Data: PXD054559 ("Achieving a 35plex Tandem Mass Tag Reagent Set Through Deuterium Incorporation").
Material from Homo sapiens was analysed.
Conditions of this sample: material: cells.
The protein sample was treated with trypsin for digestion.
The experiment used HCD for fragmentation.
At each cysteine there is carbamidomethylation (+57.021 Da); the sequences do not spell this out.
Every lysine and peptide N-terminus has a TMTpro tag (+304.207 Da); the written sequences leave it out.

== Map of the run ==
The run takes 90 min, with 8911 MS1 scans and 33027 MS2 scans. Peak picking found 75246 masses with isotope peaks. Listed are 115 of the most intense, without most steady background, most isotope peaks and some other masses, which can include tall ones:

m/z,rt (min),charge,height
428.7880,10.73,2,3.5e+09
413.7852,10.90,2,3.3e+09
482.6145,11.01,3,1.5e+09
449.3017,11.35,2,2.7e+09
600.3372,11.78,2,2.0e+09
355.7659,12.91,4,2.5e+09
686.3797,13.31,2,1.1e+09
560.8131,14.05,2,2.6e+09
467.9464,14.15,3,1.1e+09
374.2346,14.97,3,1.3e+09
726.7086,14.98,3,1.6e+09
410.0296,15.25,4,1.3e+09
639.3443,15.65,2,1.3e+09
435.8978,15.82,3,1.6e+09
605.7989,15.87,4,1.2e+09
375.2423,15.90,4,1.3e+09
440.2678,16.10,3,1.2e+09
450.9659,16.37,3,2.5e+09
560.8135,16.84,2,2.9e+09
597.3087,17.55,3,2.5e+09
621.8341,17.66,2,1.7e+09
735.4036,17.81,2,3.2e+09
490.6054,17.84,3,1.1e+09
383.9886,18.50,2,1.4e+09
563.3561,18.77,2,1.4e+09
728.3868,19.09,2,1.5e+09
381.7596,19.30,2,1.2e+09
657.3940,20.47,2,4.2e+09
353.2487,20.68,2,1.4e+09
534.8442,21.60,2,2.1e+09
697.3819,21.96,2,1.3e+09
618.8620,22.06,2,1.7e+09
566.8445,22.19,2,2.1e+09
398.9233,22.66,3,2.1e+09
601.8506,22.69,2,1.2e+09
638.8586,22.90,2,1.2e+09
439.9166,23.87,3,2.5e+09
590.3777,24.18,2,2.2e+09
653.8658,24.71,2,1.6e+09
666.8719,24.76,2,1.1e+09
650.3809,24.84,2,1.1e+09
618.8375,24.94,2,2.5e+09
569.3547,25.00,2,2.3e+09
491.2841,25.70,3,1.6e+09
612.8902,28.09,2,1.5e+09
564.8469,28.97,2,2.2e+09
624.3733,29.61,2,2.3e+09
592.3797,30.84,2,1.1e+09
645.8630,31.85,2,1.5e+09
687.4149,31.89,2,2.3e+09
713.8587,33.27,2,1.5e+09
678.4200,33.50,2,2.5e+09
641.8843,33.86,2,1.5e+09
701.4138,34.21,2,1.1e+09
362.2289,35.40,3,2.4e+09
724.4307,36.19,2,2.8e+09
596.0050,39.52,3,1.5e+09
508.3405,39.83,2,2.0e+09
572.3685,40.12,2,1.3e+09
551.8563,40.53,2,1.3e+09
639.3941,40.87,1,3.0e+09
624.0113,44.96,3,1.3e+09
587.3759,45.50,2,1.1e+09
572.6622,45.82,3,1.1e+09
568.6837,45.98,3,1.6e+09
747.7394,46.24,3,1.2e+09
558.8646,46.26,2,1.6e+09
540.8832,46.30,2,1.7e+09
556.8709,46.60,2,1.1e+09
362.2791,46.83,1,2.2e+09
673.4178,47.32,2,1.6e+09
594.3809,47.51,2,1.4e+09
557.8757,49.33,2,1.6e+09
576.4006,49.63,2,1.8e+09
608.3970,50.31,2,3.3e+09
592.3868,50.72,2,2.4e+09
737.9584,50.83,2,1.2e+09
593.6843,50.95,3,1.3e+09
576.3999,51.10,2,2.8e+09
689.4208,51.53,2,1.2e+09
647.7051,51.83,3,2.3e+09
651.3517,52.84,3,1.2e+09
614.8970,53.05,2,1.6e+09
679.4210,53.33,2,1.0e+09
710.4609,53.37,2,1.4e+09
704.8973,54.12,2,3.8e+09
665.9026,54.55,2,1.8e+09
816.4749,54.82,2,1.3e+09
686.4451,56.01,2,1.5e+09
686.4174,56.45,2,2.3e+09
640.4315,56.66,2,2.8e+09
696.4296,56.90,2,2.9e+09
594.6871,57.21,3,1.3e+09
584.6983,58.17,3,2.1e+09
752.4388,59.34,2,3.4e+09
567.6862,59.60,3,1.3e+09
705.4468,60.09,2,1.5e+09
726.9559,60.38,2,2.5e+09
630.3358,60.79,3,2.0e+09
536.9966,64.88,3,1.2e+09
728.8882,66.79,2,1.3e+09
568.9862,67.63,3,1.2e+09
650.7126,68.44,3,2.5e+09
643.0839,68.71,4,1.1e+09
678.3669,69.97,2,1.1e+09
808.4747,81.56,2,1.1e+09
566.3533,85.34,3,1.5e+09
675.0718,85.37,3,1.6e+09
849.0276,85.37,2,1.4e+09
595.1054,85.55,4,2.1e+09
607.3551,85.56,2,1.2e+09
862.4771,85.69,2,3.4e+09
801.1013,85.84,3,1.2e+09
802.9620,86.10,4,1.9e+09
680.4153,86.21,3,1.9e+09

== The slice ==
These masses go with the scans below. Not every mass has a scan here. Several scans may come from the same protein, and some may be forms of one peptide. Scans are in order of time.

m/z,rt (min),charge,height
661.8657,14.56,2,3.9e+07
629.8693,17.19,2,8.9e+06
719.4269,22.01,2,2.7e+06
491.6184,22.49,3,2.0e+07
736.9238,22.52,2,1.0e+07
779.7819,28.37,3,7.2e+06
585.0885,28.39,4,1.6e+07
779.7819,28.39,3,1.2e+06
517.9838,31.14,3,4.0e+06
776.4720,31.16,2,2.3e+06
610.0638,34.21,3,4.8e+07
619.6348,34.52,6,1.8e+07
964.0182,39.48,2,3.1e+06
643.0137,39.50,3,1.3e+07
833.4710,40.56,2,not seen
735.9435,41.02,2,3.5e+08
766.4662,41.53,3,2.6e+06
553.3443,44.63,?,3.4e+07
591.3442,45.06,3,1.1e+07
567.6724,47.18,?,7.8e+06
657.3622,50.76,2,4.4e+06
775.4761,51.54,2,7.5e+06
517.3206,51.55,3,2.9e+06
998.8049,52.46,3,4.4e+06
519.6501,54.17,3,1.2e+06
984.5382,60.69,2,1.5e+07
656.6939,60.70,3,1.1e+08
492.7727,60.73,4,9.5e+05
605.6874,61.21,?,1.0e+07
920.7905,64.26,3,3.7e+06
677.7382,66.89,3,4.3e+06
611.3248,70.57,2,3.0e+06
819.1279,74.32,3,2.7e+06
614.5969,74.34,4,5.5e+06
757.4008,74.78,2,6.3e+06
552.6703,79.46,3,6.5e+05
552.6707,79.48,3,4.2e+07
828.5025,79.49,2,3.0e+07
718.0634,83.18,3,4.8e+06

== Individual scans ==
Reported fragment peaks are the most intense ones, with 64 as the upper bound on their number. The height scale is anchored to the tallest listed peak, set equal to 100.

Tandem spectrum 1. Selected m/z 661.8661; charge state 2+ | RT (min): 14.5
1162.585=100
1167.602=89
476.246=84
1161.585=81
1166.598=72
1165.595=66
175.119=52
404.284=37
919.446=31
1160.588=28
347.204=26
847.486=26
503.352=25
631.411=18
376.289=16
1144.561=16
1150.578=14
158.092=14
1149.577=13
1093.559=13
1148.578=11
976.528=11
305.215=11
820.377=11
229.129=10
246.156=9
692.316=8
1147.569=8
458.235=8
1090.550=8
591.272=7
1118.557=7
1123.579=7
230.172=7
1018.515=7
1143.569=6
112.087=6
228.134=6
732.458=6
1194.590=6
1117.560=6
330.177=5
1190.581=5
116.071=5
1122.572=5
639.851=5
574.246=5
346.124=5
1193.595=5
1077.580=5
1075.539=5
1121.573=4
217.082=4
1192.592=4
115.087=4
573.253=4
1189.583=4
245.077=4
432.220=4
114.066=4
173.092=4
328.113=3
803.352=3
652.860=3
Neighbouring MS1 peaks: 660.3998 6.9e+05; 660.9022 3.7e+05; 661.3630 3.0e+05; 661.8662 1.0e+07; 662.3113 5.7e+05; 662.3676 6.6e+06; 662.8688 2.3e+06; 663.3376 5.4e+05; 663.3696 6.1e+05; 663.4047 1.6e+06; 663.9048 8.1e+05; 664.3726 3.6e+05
Identified fragments: 476.246 is y4, 175.119 is y1, 404.284 is b1, 919.446 is y8, 347.204 is y3, 847.486 is b5, 503.352 is b2, 631.411 is b3, 376.289 is a1, 158.092 is y1-NH3, 976.528 is b6, 305.215 is cleaved tag, 820.377 is y7, 229.129 is y2-NH3, 246.156 is y2, 692.316 is y6, 458.235 is y4-H2O, 591.272 is y5, 112.087 is immonium R-NH3, 732.458 is b4, 330.177 is y3-NH3, 574.246 is y5-NH3, 346.124 is internal TDE, 1077.580 is b7, 328.113 is internal TDE-H2O, 803.352 is y7-NH3, 652.860 is precursor-H2O(2+)
Best hit: VVQTDETAR
Confidence: 99%

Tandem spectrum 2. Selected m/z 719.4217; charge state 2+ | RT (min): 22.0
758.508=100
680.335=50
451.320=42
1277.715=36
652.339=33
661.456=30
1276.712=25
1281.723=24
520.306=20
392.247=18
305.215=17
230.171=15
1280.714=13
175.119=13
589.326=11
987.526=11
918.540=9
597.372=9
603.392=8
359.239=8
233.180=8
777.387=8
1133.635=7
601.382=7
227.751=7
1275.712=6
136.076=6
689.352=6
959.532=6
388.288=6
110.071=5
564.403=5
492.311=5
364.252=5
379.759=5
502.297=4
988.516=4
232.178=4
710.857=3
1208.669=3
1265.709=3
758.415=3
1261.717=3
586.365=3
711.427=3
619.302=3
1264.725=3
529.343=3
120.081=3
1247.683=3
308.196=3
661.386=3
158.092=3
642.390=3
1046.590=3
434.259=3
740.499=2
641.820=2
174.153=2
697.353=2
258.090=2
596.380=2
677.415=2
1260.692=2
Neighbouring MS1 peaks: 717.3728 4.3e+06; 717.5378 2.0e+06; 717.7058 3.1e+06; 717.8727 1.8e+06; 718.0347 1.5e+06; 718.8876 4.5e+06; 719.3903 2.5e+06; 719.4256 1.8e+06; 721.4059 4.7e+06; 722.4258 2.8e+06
Identified fragments: 758.508 is y4, 680.335 is b3, 451.320 is y1, 652.339 is a3, 661.456 is y3, 520.306 is b2, 392.247 is b1, 305.215 is cleaved tag, 987.526 is b6, 918.540 is y5, 777.387 is b4, 959.532 is a6, 564.403 is y2, 492.311 is a2, 364.252 is a1, 379.759 is y4(2+), 502.297 is b2-H2O, 308.196 is internal PPI, 1046.590 is y6, 740.499 is y4-H2O, 258.090 is internal CP
Best hit: SQCPPIK
Confidence: 99%

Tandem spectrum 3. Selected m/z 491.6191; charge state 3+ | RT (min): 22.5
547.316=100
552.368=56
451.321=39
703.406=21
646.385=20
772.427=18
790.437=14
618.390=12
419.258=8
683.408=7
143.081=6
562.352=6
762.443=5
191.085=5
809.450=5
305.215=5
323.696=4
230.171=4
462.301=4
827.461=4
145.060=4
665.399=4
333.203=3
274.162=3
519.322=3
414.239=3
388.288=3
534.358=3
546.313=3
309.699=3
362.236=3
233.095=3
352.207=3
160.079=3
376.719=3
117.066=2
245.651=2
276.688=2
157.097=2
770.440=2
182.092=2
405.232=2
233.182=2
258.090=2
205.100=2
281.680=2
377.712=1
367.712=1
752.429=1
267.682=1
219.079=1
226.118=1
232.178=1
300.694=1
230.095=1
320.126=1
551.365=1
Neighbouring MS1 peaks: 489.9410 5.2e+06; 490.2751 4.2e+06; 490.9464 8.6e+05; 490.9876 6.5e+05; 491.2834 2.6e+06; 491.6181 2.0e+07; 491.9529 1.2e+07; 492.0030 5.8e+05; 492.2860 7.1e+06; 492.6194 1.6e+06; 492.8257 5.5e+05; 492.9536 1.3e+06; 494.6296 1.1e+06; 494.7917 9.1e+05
Identified fragments: 547.316 is b4, 552.368 is y2, 451.321 is y1, 703.406 is b6, 646.385 is b5, 772.427 is b7-H2O, 790.437 is b7, 618.390 is a5, 419.258 is b2, 683.408 is y3, 762.443 is a7, 191.085 is internal SM-CO, 809.450 is y5-H2O, 305.215 is cleaved tag, 462.301 is a3, 827.461 is y5, 145.060 is internal GS, 665.399 is y3-H2O, 333.203 is y3-H2O(2+), 519.322 is a4, 414.239 is y5(2+), 534.358 is y2-H2O, 362.236 is b1, 233.095 is internal MT, 376.719 is y4-H2O(2+), 117.066 is internal GS-CO, 276.688 is y2(2+), 157.097 is internal GV, 770.440 is y4, 405.232 is y5-H2O(2+), 205.100 is internal MT-CO, 752.429 is y4-H2O, 267.682 is y2-H2O(2+), 219.079 is internal SM, 320.126 is internal SMT
Best hit: GGAGVGSMTK
Confidence: 99%

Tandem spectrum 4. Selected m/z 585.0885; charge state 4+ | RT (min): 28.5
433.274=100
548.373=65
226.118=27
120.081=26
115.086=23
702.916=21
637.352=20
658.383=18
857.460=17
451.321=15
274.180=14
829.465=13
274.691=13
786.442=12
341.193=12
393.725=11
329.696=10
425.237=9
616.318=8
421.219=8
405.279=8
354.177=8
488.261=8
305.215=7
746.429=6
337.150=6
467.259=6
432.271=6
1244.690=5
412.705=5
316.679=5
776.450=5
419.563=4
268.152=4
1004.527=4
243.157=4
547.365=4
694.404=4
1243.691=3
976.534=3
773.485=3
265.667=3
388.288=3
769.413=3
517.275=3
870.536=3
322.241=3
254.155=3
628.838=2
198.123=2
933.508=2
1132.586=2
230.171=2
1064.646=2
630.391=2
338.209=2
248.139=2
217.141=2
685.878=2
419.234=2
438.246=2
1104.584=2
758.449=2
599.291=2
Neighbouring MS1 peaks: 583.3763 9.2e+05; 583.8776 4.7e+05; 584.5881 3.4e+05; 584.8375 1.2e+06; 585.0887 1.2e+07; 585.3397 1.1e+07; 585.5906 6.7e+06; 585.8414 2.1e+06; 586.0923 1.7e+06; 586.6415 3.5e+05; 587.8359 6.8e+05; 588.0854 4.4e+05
Identified fragments: 433.274 is b1, 548.373 is y2, 226.118 is internal PQ, 120.081 is immonium F, 702.916 is y10(2+), 637.352 is b8(2+), 658.383 is b3, 451.321 is y1, 274.691 is y2(2+), 786.442 is b4, 341.193 is internal PSR, 405.279 is a1, 354.177 is internal PQQ, 488.261 is internal FPSR, 305.215 is cleaved tag, 776.450 is y11(2+), 694.404 is y10-NH3(2+), 773.485 is y4, 769.413 is b4-NH3, 517.275 is internal PPPPQ, 870.536 is y5, 628.838 is b8-NH3(2+), 198.123 is internal PQ-CO, 933.508 is b5, 1064.646 is y7, 630.391 is a3, 685.878 is b9(2+), 438.246 is internal PSRP, 758.449 is a4
Best hit: QPQQFPSRPPPPQPK
Confidence: 99%

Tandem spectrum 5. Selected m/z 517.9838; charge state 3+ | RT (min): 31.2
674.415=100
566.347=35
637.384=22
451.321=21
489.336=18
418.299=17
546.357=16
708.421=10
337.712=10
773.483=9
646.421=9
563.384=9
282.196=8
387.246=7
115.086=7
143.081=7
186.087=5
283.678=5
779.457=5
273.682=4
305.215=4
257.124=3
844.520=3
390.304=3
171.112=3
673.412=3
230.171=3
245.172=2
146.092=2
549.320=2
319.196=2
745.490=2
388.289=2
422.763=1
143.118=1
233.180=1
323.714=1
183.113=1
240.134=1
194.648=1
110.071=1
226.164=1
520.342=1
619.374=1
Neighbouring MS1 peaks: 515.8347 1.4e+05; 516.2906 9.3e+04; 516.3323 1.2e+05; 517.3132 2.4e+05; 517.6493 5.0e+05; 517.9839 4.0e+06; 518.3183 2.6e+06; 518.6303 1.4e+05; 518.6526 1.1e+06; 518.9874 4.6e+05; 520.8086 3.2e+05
Identified fragments: 674.415 is b4, 566.347 is y2, 637.384 is y3, 451.321 is y1, 489.336 is b2, 418.299 is b1, 546.357 is b3, 708.421 is y4, 773.483 is b5, 646.421 is a4, 115.086 is internal AA-CO, 143.081 is internal AA, 186.087 is internal GQ, 283.678 is y2(2+), 779.457 is y5, 305.215 is cleaved tag, 257.124 is internal AGQ, 844.520 is b6, 390.304 is a1, 171.112 is internal VA, 549.320 is y2-NH3, 319.196 is y3(2+), 745.490 is a5, 143.118 is internal VA-CO, 226.164 is y1(2+), 619.374 is y3-H2O
Best hit: IAGQVAAAN[Deamidated]K
Confidence: 99%

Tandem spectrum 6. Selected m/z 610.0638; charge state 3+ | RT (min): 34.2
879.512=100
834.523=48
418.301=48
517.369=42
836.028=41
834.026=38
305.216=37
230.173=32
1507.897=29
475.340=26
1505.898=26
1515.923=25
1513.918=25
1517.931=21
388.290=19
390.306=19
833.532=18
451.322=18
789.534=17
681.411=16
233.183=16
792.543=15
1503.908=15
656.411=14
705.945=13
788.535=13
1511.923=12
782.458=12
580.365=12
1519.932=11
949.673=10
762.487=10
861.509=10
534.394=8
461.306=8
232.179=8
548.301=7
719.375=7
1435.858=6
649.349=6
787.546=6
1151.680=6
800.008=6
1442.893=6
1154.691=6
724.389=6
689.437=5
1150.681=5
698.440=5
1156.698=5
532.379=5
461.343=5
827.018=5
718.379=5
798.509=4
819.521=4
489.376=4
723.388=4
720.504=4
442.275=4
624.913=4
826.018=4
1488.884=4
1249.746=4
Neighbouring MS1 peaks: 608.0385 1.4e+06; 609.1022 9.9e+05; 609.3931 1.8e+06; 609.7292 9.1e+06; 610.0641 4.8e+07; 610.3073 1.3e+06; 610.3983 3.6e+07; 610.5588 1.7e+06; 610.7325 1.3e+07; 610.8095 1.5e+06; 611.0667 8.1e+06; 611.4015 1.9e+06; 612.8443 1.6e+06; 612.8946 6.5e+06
Identified fragments: 879.512 is y5, 418.301 is b1, 517.369 is b2, 305.216 is cleaved tag, 475.340 is b3(2+), 390.306 is a1, 451.322 is y1, 681.411 is y3, 656.411 is y6(2+), 705.945 is y7(2+), 782.458 is y4, 580.365 is y2, 949.673 is b3, 861.509 is y5-H2O, 689.437 is b7(2+), 489.376 is a2, 624.913 is b6(2+)
Best hit: LVKPTTEK
Confidence: 99%

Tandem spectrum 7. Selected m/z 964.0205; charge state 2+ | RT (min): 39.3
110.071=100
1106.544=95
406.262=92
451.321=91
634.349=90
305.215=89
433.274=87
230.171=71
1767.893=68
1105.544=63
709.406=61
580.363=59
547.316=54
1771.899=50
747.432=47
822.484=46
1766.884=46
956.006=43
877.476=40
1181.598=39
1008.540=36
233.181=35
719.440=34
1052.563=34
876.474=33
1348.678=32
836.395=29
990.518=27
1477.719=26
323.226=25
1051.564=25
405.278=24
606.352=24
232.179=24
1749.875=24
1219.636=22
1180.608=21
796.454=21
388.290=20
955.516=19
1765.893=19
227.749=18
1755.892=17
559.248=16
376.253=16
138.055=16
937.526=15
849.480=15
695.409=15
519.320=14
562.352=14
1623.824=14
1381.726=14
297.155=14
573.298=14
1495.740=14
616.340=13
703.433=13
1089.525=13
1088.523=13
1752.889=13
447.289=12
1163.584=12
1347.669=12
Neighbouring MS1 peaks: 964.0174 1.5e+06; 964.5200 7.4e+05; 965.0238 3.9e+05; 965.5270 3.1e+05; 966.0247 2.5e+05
Identified fragments: 451.321 is y1, 634.349 is b3, 305.215 is cleaved tag, 433.274 is b1, 1105.544 is b7, 709.406 is y3, 580.363 is y2, 547.316 is b2, 747.432 is b4, 822.484 is y4, 719.440 is a4, 876.474 is b5, 990.518 is b6, 1477.719 is y10-NH3, 1051.564 is y6, 405.278 is a1, 606.352 is a3, 1180.608 is y7, 937.526 is y5, 519.320 is a2, 562.352 is y2-H2O, 616.340 is b3-H2O, 1089.525 is b7-NH3 13C, 1088.523 is b7-NH3, 1163.584 is y7-NH3, 1347.669 is b9
Best hit: QNSIENDIEEK
Confidence: 99%

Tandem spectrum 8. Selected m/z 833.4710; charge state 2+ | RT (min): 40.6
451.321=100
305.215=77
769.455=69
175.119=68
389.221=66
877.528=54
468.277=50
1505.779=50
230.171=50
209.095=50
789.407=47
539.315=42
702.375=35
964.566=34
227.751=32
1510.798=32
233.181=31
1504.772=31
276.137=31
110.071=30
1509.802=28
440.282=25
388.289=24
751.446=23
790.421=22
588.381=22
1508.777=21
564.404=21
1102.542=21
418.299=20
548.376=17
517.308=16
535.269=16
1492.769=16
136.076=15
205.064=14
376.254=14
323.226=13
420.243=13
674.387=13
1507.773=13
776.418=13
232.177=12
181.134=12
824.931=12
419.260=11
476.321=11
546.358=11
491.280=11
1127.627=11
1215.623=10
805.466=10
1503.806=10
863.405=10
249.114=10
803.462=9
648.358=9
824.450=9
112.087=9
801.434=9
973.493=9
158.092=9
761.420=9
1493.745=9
Identified fragments: 451.321 is y1, 305.215 is cleaved tag, 877.528 is y5, 468.277 is b1, 789.407 is b4, 539.315 is b2, 702.375 is b3, 964.566 is y6, 440.282 is a1, 564.404 is y2, 1102.542 is b7, 136.076 is immonium Y, 674.387 is a3, 1127.627 is y7, 1215.623 is b8, 973.493 is b6, 761.420 is a4
Best hit: YAYSPSEIK
Confidence: 99%

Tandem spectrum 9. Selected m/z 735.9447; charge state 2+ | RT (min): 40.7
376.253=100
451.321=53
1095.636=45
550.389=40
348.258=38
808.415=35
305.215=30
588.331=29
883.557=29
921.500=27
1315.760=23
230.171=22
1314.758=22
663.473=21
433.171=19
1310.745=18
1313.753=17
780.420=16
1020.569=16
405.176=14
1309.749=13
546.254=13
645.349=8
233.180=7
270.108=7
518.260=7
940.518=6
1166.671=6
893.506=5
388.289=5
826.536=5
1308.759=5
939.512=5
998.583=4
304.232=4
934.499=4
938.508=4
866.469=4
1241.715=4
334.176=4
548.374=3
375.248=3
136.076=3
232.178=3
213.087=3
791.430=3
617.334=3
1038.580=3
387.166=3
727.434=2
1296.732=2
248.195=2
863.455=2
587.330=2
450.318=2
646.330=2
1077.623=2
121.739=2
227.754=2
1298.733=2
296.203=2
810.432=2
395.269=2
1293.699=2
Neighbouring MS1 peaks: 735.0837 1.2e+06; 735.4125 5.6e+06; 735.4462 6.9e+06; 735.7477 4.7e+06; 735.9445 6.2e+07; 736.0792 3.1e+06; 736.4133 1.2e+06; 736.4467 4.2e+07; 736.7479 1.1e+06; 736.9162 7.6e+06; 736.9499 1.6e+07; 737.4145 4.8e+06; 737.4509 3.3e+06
Identified fragments: 376.253 is b1, 451.321 is y1, 1095.636 is y7, 550.389 is y2, 348.258 is a1, 808.415 is b5, 305.215 is cleaved tag, 588.331 is b3, 883.557 is y5, 921.500 is b6, 663.473 is y3, 433.171 is internal PDGY, 780.420 is a5, 1020.569 is b7, 546.254 is internal PDGYI, 645.349 is b4, 270.108 is internal PDG, 893.506 is a6, 826.536 is y4, 998.583 is y6, 334.176 is internal GYI, 136.076 is immonium Y, 213.087 is internal PD, 727.434 is precursor-NH3(2+), 1077.623 is y7-H2O
Best hit: APDGYIVK
Confidence: 99%

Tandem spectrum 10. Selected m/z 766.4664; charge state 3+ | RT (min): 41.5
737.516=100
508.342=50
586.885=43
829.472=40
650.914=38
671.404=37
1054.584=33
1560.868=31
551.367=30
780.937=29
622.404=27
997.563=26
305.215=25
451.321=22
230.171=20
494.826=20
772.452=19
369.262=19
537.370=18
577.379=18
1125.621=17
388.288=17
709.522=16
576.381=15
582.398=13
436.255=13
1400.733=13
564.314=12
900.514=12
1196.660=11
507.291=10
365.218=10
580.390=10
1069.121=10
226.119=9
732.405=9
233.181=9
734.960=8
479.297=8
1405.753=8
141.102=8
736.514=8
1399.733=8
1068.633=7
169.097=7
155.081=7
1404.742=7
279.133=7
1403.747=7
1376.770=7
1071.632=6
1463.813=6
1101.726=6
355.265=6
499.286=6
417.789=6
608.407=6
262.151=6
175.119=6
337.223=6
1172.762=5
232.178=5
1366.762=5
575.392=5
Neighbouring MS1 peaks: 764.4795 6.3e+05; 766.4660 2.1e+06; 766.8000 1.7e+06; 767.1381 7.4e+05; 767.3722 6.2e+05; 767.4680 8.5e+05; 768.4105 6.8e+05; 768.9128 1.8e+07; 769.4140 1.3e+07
Identified fragments: 737.516 is b1, 508.342 is y2, 586.885 is b6(2+), 829.472 is y5, 650.914 is b8(2+), 671.404 is y3, 1054.584 is y8, 1560.868 is y14, 551.367 is b5(2+), 780.937 is y14(2+), 622.404 is b7(2+), 997.563 is y7, 305.215 is cleaved tag, 451.321 is y1, 494.826 is b4(2+), 772.452 is y4, 369.262 is b1(2+), 1125.621 is y9, 709.522 is a1, 436.255 is internal PPGLA, 900.514 is y6, 1196.660 is y10, 507.291 is internal PPGLAA, 365.218 is internal PPGL, 226.119 is internal AGP, 732.405 is y13(2+), 734.960 is b10(2+), 141.102 is internal PA-CO, 169.097 is internal PA, 155.081 is internal PG, 1463.813 is y13, 1101.726 is b5, 499.286 is y7(2+), 417.789 is b2(2+), 1172.762 is b6, 1366.762 is y12
Best hit: KPPGLAAGPAGTYGK
Confidence: 99%

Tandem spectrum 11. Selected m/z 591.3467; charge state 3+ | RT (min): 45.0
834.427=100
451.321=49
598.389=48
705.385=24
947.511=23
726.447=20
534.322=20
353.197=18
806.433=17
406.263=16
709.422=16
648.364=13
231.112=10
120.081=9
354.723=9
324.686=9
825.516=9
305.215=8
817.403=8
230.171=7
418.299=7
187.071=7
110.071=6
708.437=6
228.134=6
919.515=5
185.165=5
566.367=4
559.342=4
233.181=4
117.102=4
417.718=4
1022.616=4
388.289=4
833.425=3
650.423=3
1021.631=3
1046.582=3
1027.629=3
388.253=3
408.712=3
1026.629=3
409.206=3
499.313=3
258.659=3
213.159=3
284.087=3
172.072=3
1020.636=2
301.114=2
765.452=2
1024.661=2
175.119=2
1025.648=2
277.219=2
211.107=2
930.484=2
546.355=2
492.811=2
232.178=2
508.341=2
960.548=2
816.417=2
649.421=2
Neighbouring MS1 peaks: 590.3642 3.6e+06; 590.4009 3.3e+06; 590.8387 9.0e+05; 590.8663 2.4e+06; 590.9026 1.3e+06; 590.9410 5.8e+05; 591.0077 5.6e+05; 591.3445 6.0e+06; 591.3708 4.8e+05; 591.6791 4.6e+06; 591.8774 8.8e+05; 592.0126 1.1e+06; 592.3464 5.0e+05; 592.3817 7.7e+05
Identified fragments: 834.427 is b5, 451.321 is y1, 598.389 is y2, 705.385 is b4, 947.511 is b6, 726.447 is y3, 534.322 is b2, 806.433 is a5, 406.263 is b1, 709.422 is y3-NH3, 648.364 is b3, 120.081 is immonium F, 825.516 is y4, 305.215 is cleaved tag, 817.403 is b5-NH3, 187.071 is internal GE, 708.437 is y3-H2O, 228.134 is internal VQ, 919.515 is a6, 185.165 is internal IV-CO, 1046.582 is b7, 213.159 is internal IV, 172.072 is internal NG, 301.114 is internal NGE, 930.484 is b6-NH3, 816.417 is b5-H2O
Best hit: TQNGEIVQFK
Confidence: 99%

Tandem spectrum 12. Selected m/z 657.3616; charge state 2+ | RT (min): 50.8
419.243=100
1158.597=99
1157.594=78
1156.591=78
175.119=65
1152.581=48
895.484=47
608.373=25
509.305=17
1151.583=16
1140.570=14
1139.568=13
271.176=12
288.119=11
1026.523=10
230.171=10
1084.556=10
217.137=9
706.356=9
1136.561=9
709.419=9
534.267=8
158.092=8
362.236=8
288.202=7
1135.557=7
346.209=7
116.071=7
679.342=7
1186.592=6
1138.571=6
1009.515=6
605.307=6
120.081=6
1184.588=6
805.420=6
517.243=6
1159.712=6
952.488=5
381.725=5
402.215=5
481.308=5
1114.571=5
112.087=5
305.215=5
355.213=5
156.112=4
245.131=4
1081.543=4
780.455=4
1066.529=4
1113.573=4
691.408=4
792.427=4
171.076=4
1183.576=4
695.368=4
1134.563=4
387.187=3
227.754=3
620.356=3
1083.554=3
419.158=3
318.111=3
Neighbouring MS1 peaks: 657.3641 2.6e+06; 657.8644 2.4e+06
Identified fragments: 419.243 is y3, 175.119 is y1, 895.484 is b6, 608.373 is b3, 509.305 is b2, 271.176 is y2-NH3, 288.119 is internal TAD, 1026.523 is b7, 217.137 is internal MI-CO, 706.356 is y6, 709.419 is b4, 534.267 is y4, 158.092 is y1-NH3, 362.236 is b1, 288.202 is y2, 605.307 is y5, 120.081 is immonium F, 805.420 is y7, 517.243 is y4-NH3, 952.488 is y8, 402.215 is y3-NH3, 481.308 is a2, 112.087 is immonium R-NH3, 305.215 is cleaved tag, 245.131 is internal MI, 780.455 is b5, 691.408 is b4-H2O, 387.187 is internal VTAD, 419.158 is internal TADM, 318.111 is internal ADM
Best hit: GFVTADMIR
Confidence: 99%

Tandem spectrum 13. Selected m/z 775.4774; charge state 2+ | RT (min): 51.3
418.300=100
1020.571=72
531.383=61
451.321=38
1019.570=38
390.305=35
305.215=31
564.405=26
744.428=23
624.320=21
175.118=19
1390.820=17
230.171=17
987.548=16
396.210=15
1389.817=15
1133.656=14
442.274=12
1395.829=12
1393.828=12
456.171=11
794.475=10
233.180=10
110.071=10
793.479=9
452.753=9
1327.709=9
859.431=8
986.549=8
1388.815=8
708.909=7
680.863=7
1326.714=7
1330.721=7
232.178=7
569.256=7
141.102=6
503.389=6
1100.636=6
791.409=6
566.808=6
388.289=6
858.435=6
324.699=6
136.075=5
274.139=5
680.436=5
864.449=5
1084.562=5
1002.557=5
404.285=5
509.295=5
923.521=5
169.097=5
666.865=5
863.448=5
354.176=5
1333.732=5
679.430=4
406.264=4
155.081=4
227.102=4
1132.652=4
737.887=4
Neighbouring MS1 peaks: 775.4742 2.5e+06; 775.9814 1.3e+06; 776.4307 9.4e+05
Identified fragments: 418.300 is b1, 531.383 is b2, 451.321 is y1, 1019.570 is y6, 390.305 is a1, 305.215 is cleaved tag, 564.405 is y2, 456.171 is internal PEND, 793.479 is y4, 452.753 is y5-H2O(2+), 986.549 is b6, 569.256 is internal PENDI, 503.389 is a2, 679.430 is y3, 1132.652 is y7
Best hit: IIPENDIK
Confidence: 99%

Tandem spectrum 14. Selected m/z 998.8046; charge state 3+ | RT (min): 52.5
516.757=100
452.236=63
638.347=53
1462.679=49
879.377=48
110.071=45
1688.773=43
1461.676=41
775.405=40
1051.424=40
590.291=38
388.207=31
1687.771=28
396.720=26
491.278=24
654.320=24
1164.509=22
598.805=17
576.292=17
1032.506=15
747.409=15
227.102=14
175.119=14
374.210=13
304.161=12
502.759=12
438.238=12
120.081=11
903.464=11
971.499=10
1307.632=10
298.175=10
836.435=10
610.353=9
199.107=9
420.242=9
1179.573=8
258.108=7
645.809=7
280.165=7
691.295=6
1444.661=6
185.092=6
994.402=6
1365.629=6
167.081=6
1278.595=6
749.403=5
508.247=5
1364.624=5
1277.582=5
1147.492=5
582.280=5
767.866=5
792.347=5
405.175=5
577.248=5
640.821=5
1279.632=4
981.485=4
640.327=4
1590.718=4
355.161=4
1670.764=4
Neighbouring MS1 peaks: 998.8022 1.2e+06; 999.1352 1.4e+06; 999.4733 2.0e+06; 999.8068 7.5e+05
Identified fragments: 516.757 is b6(2+), 452.236 is b5(2+), 638.347 is b3, 1462.679 is y14 13C, 879.377 is y8, 110.071 is immonium H, 1688.773 is y16 13C, 1461.676 is y14, 775.405 is b4, 1051.424 is y10, 590.291 is b7(2+), 388.207 is b4(2+), 1687.771 is y16, 491.278 is b2, 654.320 is b8(2+), 1164.509 is y11, 1032.506 is b6, 747.409 is a4, 227.102 is internal PE, 175.119 is y1, 304.161 is y2, 120.081 is immonium F, 903.464 is b5, 1307.632 is b8, 298.175 is internal PSL, 610.353 is a3, 199.107 is internal PE-CO, 1179.573 is b7, 258.108 is internal QE, 645.809 is b8-NH3(2+), 280.165 is internal PSL-H2O, 691.295 is y6, 1444.661 is y14-NH3, 185.092 is internal PS, 994.402 is y9, 1365.629 is y13 13C, 167.081 is internal PS-H2O, 1278.595 is y12 13C, 508.247 is b6-NH3(2+), 1364.624 is y13, 1277.582 is y12, 1147.492 is y11-NH3, 792.347 is y7, 405.175 is internal QEF, 1279.632 is a8, 1590.718 is y15, 355.161 is internal QPE
Best hit: GEFHQEFQPEPSLLGDSTNSGEER
Confidence: 99%

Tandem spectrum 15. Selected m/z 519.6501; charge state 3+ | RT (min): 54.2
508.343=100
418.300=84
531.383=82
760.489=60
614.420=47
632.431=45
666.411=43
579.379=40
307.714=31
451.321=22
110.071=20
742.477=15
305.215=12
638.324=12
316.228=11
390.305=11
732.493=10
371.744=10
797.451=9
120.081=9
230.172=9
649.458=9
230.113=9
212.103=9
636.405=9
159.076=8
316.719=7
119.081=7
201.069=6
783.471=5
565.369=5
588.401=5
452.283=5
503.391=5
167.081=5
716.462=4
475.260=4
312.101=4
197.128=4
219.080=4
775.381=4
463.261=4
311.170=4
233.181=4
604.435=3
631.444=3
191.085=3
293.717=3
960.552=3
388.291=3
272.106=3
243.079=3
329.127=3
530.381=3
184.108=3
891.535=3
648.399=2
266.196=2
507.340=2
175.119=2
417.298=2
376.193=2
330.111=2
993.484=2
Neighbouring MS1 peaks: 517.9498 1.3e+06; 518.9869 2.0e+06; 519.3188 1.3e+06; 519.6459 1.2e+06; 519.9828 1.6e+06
Identified fragments: 508.343 is y2, 418.300 is b1, 531.383 is b2, 760.489 is b4, 614.420 is b3-H2O, 632.431 is b3, 666.411 is y4, 579.379 is y3, 451.321 is y1, 742.477 is b4-H2O, 305.215 is cleaved tag, 390.305 is a1, 732.493 is a4, 797.451 is y5, 230.113 is internal TQ, 212.103 is internal TQ-H2O, 159.076 is internal SA, 201.069 is internal MS-H2O, 503.391 is a2, 219.080 is internal MS, 463.261 is y6(2+), 604.435 is a3, 191.085 is internal MS-CO, 960.552 is b6-H2O, 891.535 is b5, 648.399 is y4-H2O
Best hit: LLTQMSAGK
Confidence: 99%

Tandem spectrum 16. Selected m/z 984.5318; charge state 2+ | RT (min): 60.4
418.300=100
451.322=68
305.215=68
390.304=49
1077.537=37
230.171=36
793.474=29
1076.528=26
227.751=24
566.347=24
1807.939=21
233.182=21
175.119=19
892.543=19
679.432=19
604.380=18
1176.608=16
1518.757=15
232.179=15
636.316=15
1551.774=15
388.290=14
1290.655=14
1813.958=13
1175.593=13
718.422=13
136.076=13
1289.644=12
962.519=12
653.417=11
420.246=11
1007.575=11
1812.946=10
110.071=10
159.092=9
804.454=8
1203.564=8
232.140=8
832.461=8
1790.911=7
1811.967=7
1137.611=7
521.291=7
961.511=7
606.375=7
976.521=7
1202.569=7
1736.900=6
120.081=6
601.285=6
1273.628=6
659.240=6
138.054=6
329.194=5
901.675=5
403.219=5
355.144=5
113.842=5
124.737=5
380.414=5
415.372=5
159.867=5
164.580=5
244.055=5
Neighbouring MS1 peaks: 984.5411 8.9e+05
Identified fragments: 418.300 is b1, 451.322 is y1, 305.215 is cleaved tag, 390.304 is a1, 793.474 is y4, 1076.528 is b6, 566.347 is y2, 892.543 is y5, 679.432 is y3, 604.380 is b2, 1290.655 is b8 13C, 1175.593 is b7, 718.422 is b3, 1289.644 is b8, 1007.575 is y6, 159.092 is immonium W, 832.461 is b4, 961.511 is b5
Best hit: IWNNEDVNLDK
Confidence: 90%

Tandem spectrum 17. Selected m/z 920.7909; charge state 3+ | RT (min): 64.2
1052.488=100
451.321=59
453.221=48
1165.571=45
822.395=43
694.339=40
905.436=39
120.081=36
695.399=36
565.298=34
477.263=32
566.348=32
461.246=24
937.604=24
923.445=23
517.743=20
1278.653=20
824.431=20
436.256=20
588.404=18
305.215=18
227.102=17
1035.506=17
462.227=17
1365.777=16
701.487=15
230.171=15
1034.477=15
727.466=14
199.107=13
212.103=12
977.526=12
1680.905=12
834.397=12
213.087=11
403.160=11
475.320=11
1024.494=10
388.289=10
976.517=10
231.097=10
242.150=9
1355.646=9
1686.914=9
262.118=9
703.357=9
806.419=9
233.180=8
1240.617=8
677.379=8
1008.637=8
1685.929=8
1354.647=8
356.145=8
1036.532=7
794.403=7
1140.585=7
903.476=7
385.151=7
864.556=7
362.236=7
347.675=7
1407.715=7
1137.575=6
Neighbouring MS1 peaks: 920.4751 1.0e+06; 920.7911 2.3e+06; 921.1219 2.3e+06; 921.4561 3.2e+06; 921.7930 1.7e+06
Identified fragments: 1052.488 is b6, 451.321 is y1, 1165.571 is b7, 822.395 is b4, 694.339 is b3, 905.436 is b5-H2O, 120.081 is immonium F, 565.298 is b2, 566.348 is y2, 461.246 is y5(2+), 923.445 is b5, 1278.653 is b8, 824.431 is y4, 436.256 is b1, 305.215 is cleaved tag, 227.102 is internal PE, 1034.477 is b6-H2O, 199.107 is internal PE-CO, 212.103 is internal NP, 213.087 is internal TE-H2O, 1024.494 is a6, 231.097 is internal TE, 242.150 is internal LQ, 1355.646 is y9 13C, 262.118 is internal FN, 806.419 is y4-H2O, 677.379 is y3-H2O, 1354.647 is y9, 356.145 is internal PEE, 794.403 is a4, 903.476 is y5-H2O, 1137.575 is a7
Best hit: MEEQTEILQN[Deamidated]GFNPEEDK
Confidence: 65%
Alternatives: MEEQTEILQNGFN[Deamidated]PEEDK (confidence 30%)

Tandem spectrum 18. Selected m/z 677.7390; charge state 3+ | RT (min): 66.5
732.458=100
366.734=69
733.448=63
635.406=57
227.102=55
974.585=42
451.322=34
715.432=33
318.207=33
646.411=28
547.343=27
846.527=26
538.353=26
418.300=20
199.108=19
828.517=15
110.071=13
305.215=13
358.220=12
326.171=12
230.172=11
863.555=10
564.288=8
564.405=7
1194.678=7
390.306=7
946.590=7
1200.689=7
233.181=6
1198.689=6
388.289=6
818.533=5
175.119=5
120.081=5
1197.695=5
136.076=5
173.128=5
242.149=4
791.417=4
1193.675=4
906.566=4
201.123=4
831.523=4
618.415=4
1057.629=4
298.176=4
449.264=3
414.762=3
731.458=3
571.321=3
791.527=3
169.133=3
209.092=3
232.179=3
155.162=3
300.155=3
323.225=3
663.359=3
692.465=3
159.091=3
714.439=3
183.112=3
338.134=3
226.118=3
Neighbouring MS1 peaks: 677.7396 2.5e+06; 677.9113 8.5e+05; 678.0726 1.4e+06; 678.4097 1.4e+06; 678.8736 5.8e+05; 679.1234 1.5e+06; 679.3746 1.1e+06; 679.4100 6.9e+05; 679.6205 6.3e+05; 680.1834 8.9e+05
Identified fragments: 732.458 is y4, 366.734 is y4(2+), 733.448 is b4, 635.406 is y3, 227.102 is internal PE, 974.585 is b6, 451.322 is y1, 715.432 is b4-H2O, 318.207 is y3(2+), 646.411 is b3, 547.343 is b2, 846.527 is b5, 538.353 is y2, 418.300 is b1, 199.108 is internal PE-CO, 828.517 is b5-H2O, 305.215 is cleaved tag, 358.220 is y4-NH3(2+), 326.171 is internal PEV, 390.306 is a1, 946.590 is a6, 1200.689 is b8, 818.533 is a5, 173.128 is internal SL-CO, 242.149 is internal LQ, 201.123 is internal SL, 831.523 is y5, 618.415 is a3, 1057.629 is y7, 209.092 is internal PE-H2O, 183.112 is internal SL-H2O, 226.118 is internal QP
Best hit: IEVSLQPEVPPSK
Confidence: 99%

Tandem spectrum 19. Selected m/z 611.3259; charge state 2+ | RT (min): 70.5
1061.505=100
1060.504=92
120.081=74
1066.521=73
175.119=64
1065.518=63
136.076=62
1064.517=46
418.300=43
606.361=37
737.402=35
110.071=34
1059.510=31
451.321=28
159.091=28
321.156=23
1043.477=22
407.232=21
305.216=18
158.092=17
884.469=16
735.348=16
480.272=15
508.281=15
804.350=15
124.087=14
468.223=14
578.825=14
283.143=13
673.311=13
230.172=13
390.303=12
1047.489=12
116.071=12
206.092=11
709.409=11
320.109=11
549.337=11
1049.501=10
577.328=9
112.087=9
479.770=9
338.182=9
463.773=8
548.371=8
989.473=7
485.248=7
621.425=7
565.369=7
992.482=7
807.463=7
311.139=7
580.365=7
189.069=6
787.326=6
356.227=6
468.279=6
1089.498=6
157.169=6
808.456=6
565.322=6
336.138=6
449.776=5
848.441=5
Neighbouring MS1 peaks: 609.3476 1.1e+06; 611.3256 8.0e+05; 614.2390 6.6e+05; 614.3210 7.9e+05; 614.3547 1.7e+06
Identified fragments: 120.081 is immonium F, 175.119 is y1, 136.076 is immonium Y, 418.300 is b1, 606.361 is b3, 737.402 is b4, 321.156 is y2-NH3, 305.216 is cleaved tag, 158.092 is y1-NH3, 884.469 is b5, 804.350 is y6, 468.223 is y3-NH3, 673.311 is y5, 390.303 is a1, 709.409 is a4, 320.109 is internal MGM, 549.337 is b2, 112.087 is immonium R-NH3, 338.182 is y2, 485.248 is y3, 787.326 is y6-NH3, 336.138 is internal GMF
Best hit: LMGMFYR
Confidence: 99%

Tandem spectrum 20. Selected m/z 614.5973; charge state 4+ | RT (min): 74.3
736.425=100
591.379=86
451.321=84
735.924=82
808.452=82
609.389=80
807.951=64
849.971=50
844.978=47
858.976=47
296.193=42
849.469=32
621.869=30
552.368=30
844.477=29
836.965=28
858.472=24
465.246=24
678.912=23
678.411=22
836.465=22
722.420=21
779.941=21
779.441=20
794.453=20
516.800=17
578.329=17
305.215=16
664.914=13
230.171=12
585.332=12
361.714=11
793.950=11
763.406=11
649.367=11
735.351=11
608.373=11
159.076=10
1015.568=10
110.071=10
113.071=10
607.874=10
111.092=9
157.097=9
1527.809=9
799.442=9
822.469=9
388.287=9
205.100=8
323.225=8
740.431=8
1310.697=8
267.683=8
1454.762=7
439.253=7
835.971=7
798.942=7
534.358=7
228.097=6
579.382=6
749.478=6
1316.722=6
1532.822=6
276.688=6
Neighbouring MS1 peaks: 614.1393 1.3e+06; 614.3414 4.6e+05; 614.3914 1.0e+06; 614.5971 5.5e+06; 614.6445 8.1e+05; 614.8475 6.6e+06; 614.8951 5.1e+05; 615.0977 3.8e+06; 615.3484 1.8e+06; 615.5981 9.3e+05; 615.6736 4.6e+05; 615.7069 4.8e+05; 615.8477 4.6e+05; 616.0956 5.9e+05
Identified fragments: 736.425 is b10(2+) 13C, 591.379 is y3-H2O, 451.321 is y1, 735.924 is b10(2+), 808.452 is b12(2+) 13C, 609.389 is y3, 807.951 is b12(2+), 849.971 is b13-H2O(2+) 13C, 858.976 is b13(2+) 13C, 296.193 is y3-H2O(2+), 849.469 is b13-H2O(2+), 621.869 is b8(2+), 552.368 is y2, 858.472 is b13(2+), 465.246 is b1, 678.912 is b9(2+) 13C, 678.411 is b9(2+), 722.420 is y4-H2O, 779.941 is b11(2+) 13C, 779.441 is b11(2+), 516.800 is b6(2+), 578.329 is b2, 305.215 is cleaved tag, 361.714 is y4-H2O(2+), 763.406 is b4, 649.367 is b3, 159.076 is internal GT, 1015.568 is b6-NH3, 799.442 is b12-NH3(2+), 740.431 is y4, 267.683 is y2-H2O(2+), 439.253 is internal PLLD, 798.942 is b12-H2O(2+), 534.358 is y2-H2O, 276.688 is y2(2+)
Best hit: CLANLRPLLDSGTMGTK
Confidence: 99%

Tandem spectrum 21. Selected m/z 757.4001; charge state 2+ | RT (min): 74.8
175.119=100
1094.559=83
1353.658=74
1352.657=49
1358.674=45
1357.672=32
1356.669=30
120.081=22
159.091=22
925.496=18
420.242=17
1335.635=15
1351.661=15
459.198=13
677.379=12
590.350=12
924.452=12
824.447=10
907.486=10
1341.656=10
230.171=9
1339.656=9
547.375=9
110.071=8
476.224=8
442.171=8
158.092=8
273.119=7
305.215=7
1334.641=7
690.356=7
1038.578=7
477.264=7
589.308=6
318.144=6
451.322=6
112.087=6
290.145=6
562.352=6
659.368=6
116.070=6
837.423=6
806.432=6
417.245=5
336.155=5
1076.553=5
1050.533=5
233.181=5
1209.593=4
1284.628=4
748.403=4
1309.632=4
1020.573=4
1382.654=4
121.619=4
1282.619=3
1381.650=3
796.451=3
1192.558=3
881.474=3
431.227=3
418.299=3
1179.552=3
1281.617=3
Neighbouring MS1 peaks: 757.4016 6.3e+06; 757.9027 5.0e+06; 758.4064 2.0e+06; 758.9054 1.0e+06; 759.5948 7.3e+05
Identified fragments: 175.119 is y1, 1094.559 is y9, 120.081 is immonium F, 159.091 is immonium W, 925.496 is b6, 420.242 is b1, 459.198 is y3-NH3, 677.379 is b4, 590.350 is b3, 924.452 is y7, 824.447 is b5, 907.486 is b6-H2O, 476.224 is y3, 158.092 is y1-NH3, 273.119 is y2-NH3, 305.215 is cleaved tag, 690.356 is y5, 1038.578 is b7, 477.264 is b2, 589.308 is y4, 318.144 is internal SFT-H2O, 112.087 is immonium R-NH3, 290.145 is y2, 562.352 is a3, 659.368 is b4-H2O, 837.423 is y6, 806.432 is b5-H2O, 336.155 is internal SFT, 1076.553 is y9-H2O, 748.403 is precursor-H2O(2+), 1020.573 is b7-H2O, 796.451 is a5
Best hit: N[Deamidated]GISFTIWDR
Confidence: 99%

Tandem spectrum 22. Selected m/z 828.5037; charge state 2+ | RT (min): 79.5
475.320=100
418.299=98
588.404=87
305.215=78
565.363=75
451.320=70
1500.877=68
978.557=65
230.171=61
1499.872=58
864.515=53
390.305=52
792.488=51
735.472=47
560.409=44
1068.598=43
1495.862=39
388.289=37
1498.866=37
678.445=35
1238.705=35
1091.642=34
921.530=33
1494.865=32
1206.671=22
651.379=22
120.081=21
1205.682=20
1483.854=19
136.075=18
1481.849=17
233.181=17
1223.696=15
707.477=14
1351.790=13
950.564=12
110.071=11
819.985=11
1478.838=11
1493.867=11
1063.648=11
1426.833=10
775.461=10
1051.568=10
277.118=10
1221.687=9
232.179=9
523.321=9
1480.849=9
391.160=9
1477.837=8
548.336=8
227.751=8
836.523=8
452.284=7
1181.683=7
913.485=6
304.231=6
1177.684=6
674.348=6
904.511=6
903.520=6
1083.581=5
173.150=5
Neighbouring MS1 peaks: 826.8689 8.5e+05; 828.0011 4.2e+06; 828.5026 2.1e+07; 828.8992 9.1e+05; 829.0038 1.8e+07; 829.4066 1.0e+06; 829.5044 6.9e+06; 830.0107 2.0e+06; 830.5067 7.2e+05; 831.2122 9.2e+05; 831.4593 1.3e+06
Identified fragments: 475.320 is b2, 418.299 is b1, 588.404 is b3, 305.215 is cleaved tag, 565.363 is y2, 451.320 is y1, 978.557 is b6, 864.515 is b5, 390.305 is a1, 792.488 is y4, 735.472 is b4, 560.409 is a3, 1068.598 is y6, 678.445 is y3, 1238.705 is y8, 1091.642 is b7, 921.530 is y5, 120.081 is immonium F, 1205.682 is b8, 707.477 is a4, 950.564 is a6, 819.985 is precursor-NH3(2+), 1063.648 is a7, 775.461 is y4-NH3, 1051.568 is y6-NH3, 277.118 is internal FE, 1221.687 is y8-NH3, 391.160 is internal FEN, 548.336 is y2-NH3, 836.523 is a5, 1181.683 is y7, 1177.684 is a8, 904.511 is y5-NH3, 903.520 is y5-H2O
Best hit: LGIFENLNK
Confidence: 99%

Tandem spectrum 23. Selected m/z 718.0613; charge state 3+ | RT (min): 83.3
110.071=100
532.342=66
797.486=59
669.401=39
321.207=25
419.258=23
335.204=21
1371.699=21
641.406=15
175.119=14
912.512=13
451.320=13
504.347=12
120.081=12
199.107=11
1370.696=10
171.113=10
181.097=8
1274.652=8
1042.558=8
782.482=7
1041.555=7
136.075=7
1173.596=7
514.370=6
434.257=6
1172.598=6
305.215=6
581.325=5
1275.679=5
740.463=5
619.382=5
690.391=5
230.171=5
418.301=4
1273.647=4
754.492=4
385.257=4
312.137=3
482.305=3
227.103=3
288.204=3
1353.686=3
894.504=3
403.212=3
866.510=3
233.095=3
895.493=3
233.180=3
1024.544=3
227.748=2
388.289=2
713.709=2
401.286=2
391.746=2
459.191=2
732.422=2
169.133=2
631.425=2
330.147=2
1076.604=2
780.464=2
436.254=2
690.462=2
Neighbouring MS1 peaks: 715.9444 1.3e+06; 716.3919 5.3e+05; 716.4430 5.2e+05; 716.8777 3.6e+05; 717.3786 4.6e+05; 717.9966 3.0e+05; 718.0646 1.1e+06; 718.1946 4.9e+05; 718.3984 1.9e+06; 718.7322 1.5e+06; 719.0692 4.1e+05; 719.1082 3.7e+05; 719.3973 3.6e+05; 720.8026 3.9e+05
Identified fragments: 110.071 is immonium H, 532.342 is b2, 797.486 is y7, 669.401 is b3, 419.258 is b1, 335.204 is b3(2+), 641.406 is a3, 175.119 is y1, 912.512 is y8, 504.347 is a2, 199.107 is internal PT, 1370.696 is y12, 171.113 is internal PT-CO, 181.097 is internal PT-H2O, 1042.558 is y9 13C, 782.482 is b4, 1041.555 is y9, 1173.596 is y10 13C, 514.370 is y4, 1172.598 is y10, 305.215 is cleaved tag, 740.463 is y6, 1273.647 is y11, 754.492 is a4, 312.137 is internal PTM-H2O, 227.103 is internal PE, 288.204 is y2, 1353.686 is y12-NH3, 894.504 is y8-H2O, 233.095 is internal TM, 895.493 is y8-NH3, 401.286 is y3, 391.746 is b4(2+), 459.191 is internal PTME, 330.147 is internal PTM, 780.464 is y7-NH3
Best hit: NLHIPTMEN[Deamidated]GPELILR
Confidence: 99%

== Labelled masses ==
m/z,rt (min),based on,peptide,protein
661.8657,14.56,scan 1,VVQTDETAR,UBA6
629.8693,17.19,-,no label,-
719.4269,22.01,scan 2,SQCPPIK,UBA6
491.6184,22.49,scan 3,GGAGVGSMTK,RPS19
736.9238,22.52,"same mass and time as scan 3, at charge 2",GGAGVGSMTK,RPS19
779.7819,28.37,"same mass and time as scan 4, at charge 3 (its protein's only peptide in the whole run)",QPQQFPSRPPPPQPK,ADAM9 (rests on one peptide)
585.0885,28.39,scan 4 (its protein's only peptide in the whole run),QPQQFPSRPPPPQPK,ADAM9 (rests on one peptide)
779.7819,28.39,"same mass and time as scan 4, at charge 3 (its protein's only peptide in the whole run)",QPQQFPSRPPPPQPK,ADAM9 (rests on one peptide)
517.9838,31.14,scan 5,IAGQVAAAN[Deamidated]K,RPS19
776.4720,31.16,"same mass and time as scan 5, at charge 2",IAGQVAAAN[Deamidated]K,RPS19
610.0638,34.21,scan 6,LVKPTTEK,UBA6
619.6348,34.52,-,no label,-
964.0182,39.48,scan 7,QNSIENDIEEK,BPTF
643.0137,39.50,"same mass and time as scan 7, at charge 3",QNSIENDIEEK,BPTF
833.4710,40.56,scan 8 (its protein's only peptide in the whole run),YAYSPSEIK,HEXD (rests on one peptide)
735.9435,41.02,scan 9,APDGYIVK,DDX1
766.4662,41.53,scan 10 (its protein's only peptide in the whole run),KPPGLAAGPAGTYGK,TNRC18 (rests on one peptide)
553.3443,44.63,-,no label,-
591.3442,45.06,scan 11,TQNGEIVQFK,DIP2B
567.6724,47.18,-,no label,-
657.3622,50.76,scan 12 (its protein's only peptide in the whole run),GFVTADMIR,CYB5R1 (rests on one peptide)
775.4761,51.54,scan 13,IIPENDIK,BPTF
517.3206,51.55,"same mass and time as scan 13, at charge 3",IIPENDIK,BPTF
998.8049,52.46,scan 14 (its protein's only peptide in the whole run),GEFHQEFQPEPSLLGDSTNSGEER,LRCH1 (rests on one peptide)
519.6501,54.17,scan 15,LLTQMSAGK,TRAPPC6B
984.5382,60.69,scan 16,IWNNEDVNLDK,NOL11
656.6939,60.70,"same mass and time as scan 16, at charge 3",IWNNEDVNLDK,NOL11
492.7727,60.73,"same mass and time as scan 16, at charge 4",IWNNEDVNLDK,NOL11
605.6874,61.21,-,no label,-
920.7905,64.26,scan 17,MEEQTEILQN[Deamidated]GFNPEEDK (site uncertain),NOL11
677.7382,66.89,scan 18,IEVSLQPEVPPSK,NOL11
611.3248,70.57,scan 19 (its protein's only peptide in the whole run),LMGMFYR,FEN1 (rests on one peptide)
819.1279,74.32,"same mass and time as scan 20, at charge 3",CLANLRPLLDSGTMGTK,UBA6
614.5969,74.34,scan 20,CLANLRPLLDSGTMGTK,UBA6
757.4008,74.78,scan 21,N[Deamidated]GISFTIWDR,UBA6
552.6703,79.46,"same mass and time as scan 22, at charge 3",LGIFENLNK,MTMR1
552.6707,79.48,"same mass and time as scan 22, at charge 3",LGIFENLNK,MTMR1
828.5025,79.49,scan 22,LGIFENLNK,MTMR1
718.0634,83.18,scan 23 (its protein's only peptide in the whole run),NLHIPTMEN[Deamidated]GPELILR,BCAT2 (rests on one peptide)

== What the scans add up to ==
- Scans 1, 2, 6, 20 and 21: 5 peptides of Ubiquitin-like modifier-activating enzyme 6 (UBA6, A0AVT1). These scans cover residues 176-182, 581-597, 801-809, 948-957 and 1012-1019 of its 1052 residues.
- Scans 3 and 5: 2 peptides of Small ribosomal subunit protein eS19 (RPS19, P39019). These scans cover residues 68-77 and 134-143 of its 145 residues.
- Scans 7 and 13: 2 peptides of Nucleosome-remodeling factor subunit BPTF (BPTF, Q12830). These scans cover residues 1308-1318 and 1572-1579 of its 3046 residues.
- Scans 16, 17 and 18: 3 peptides of Nucleolar protein 11 (NOL11, Q9H8H0). These scans cover residues 89-99, 387-399 and 539-556 of its 719 residues.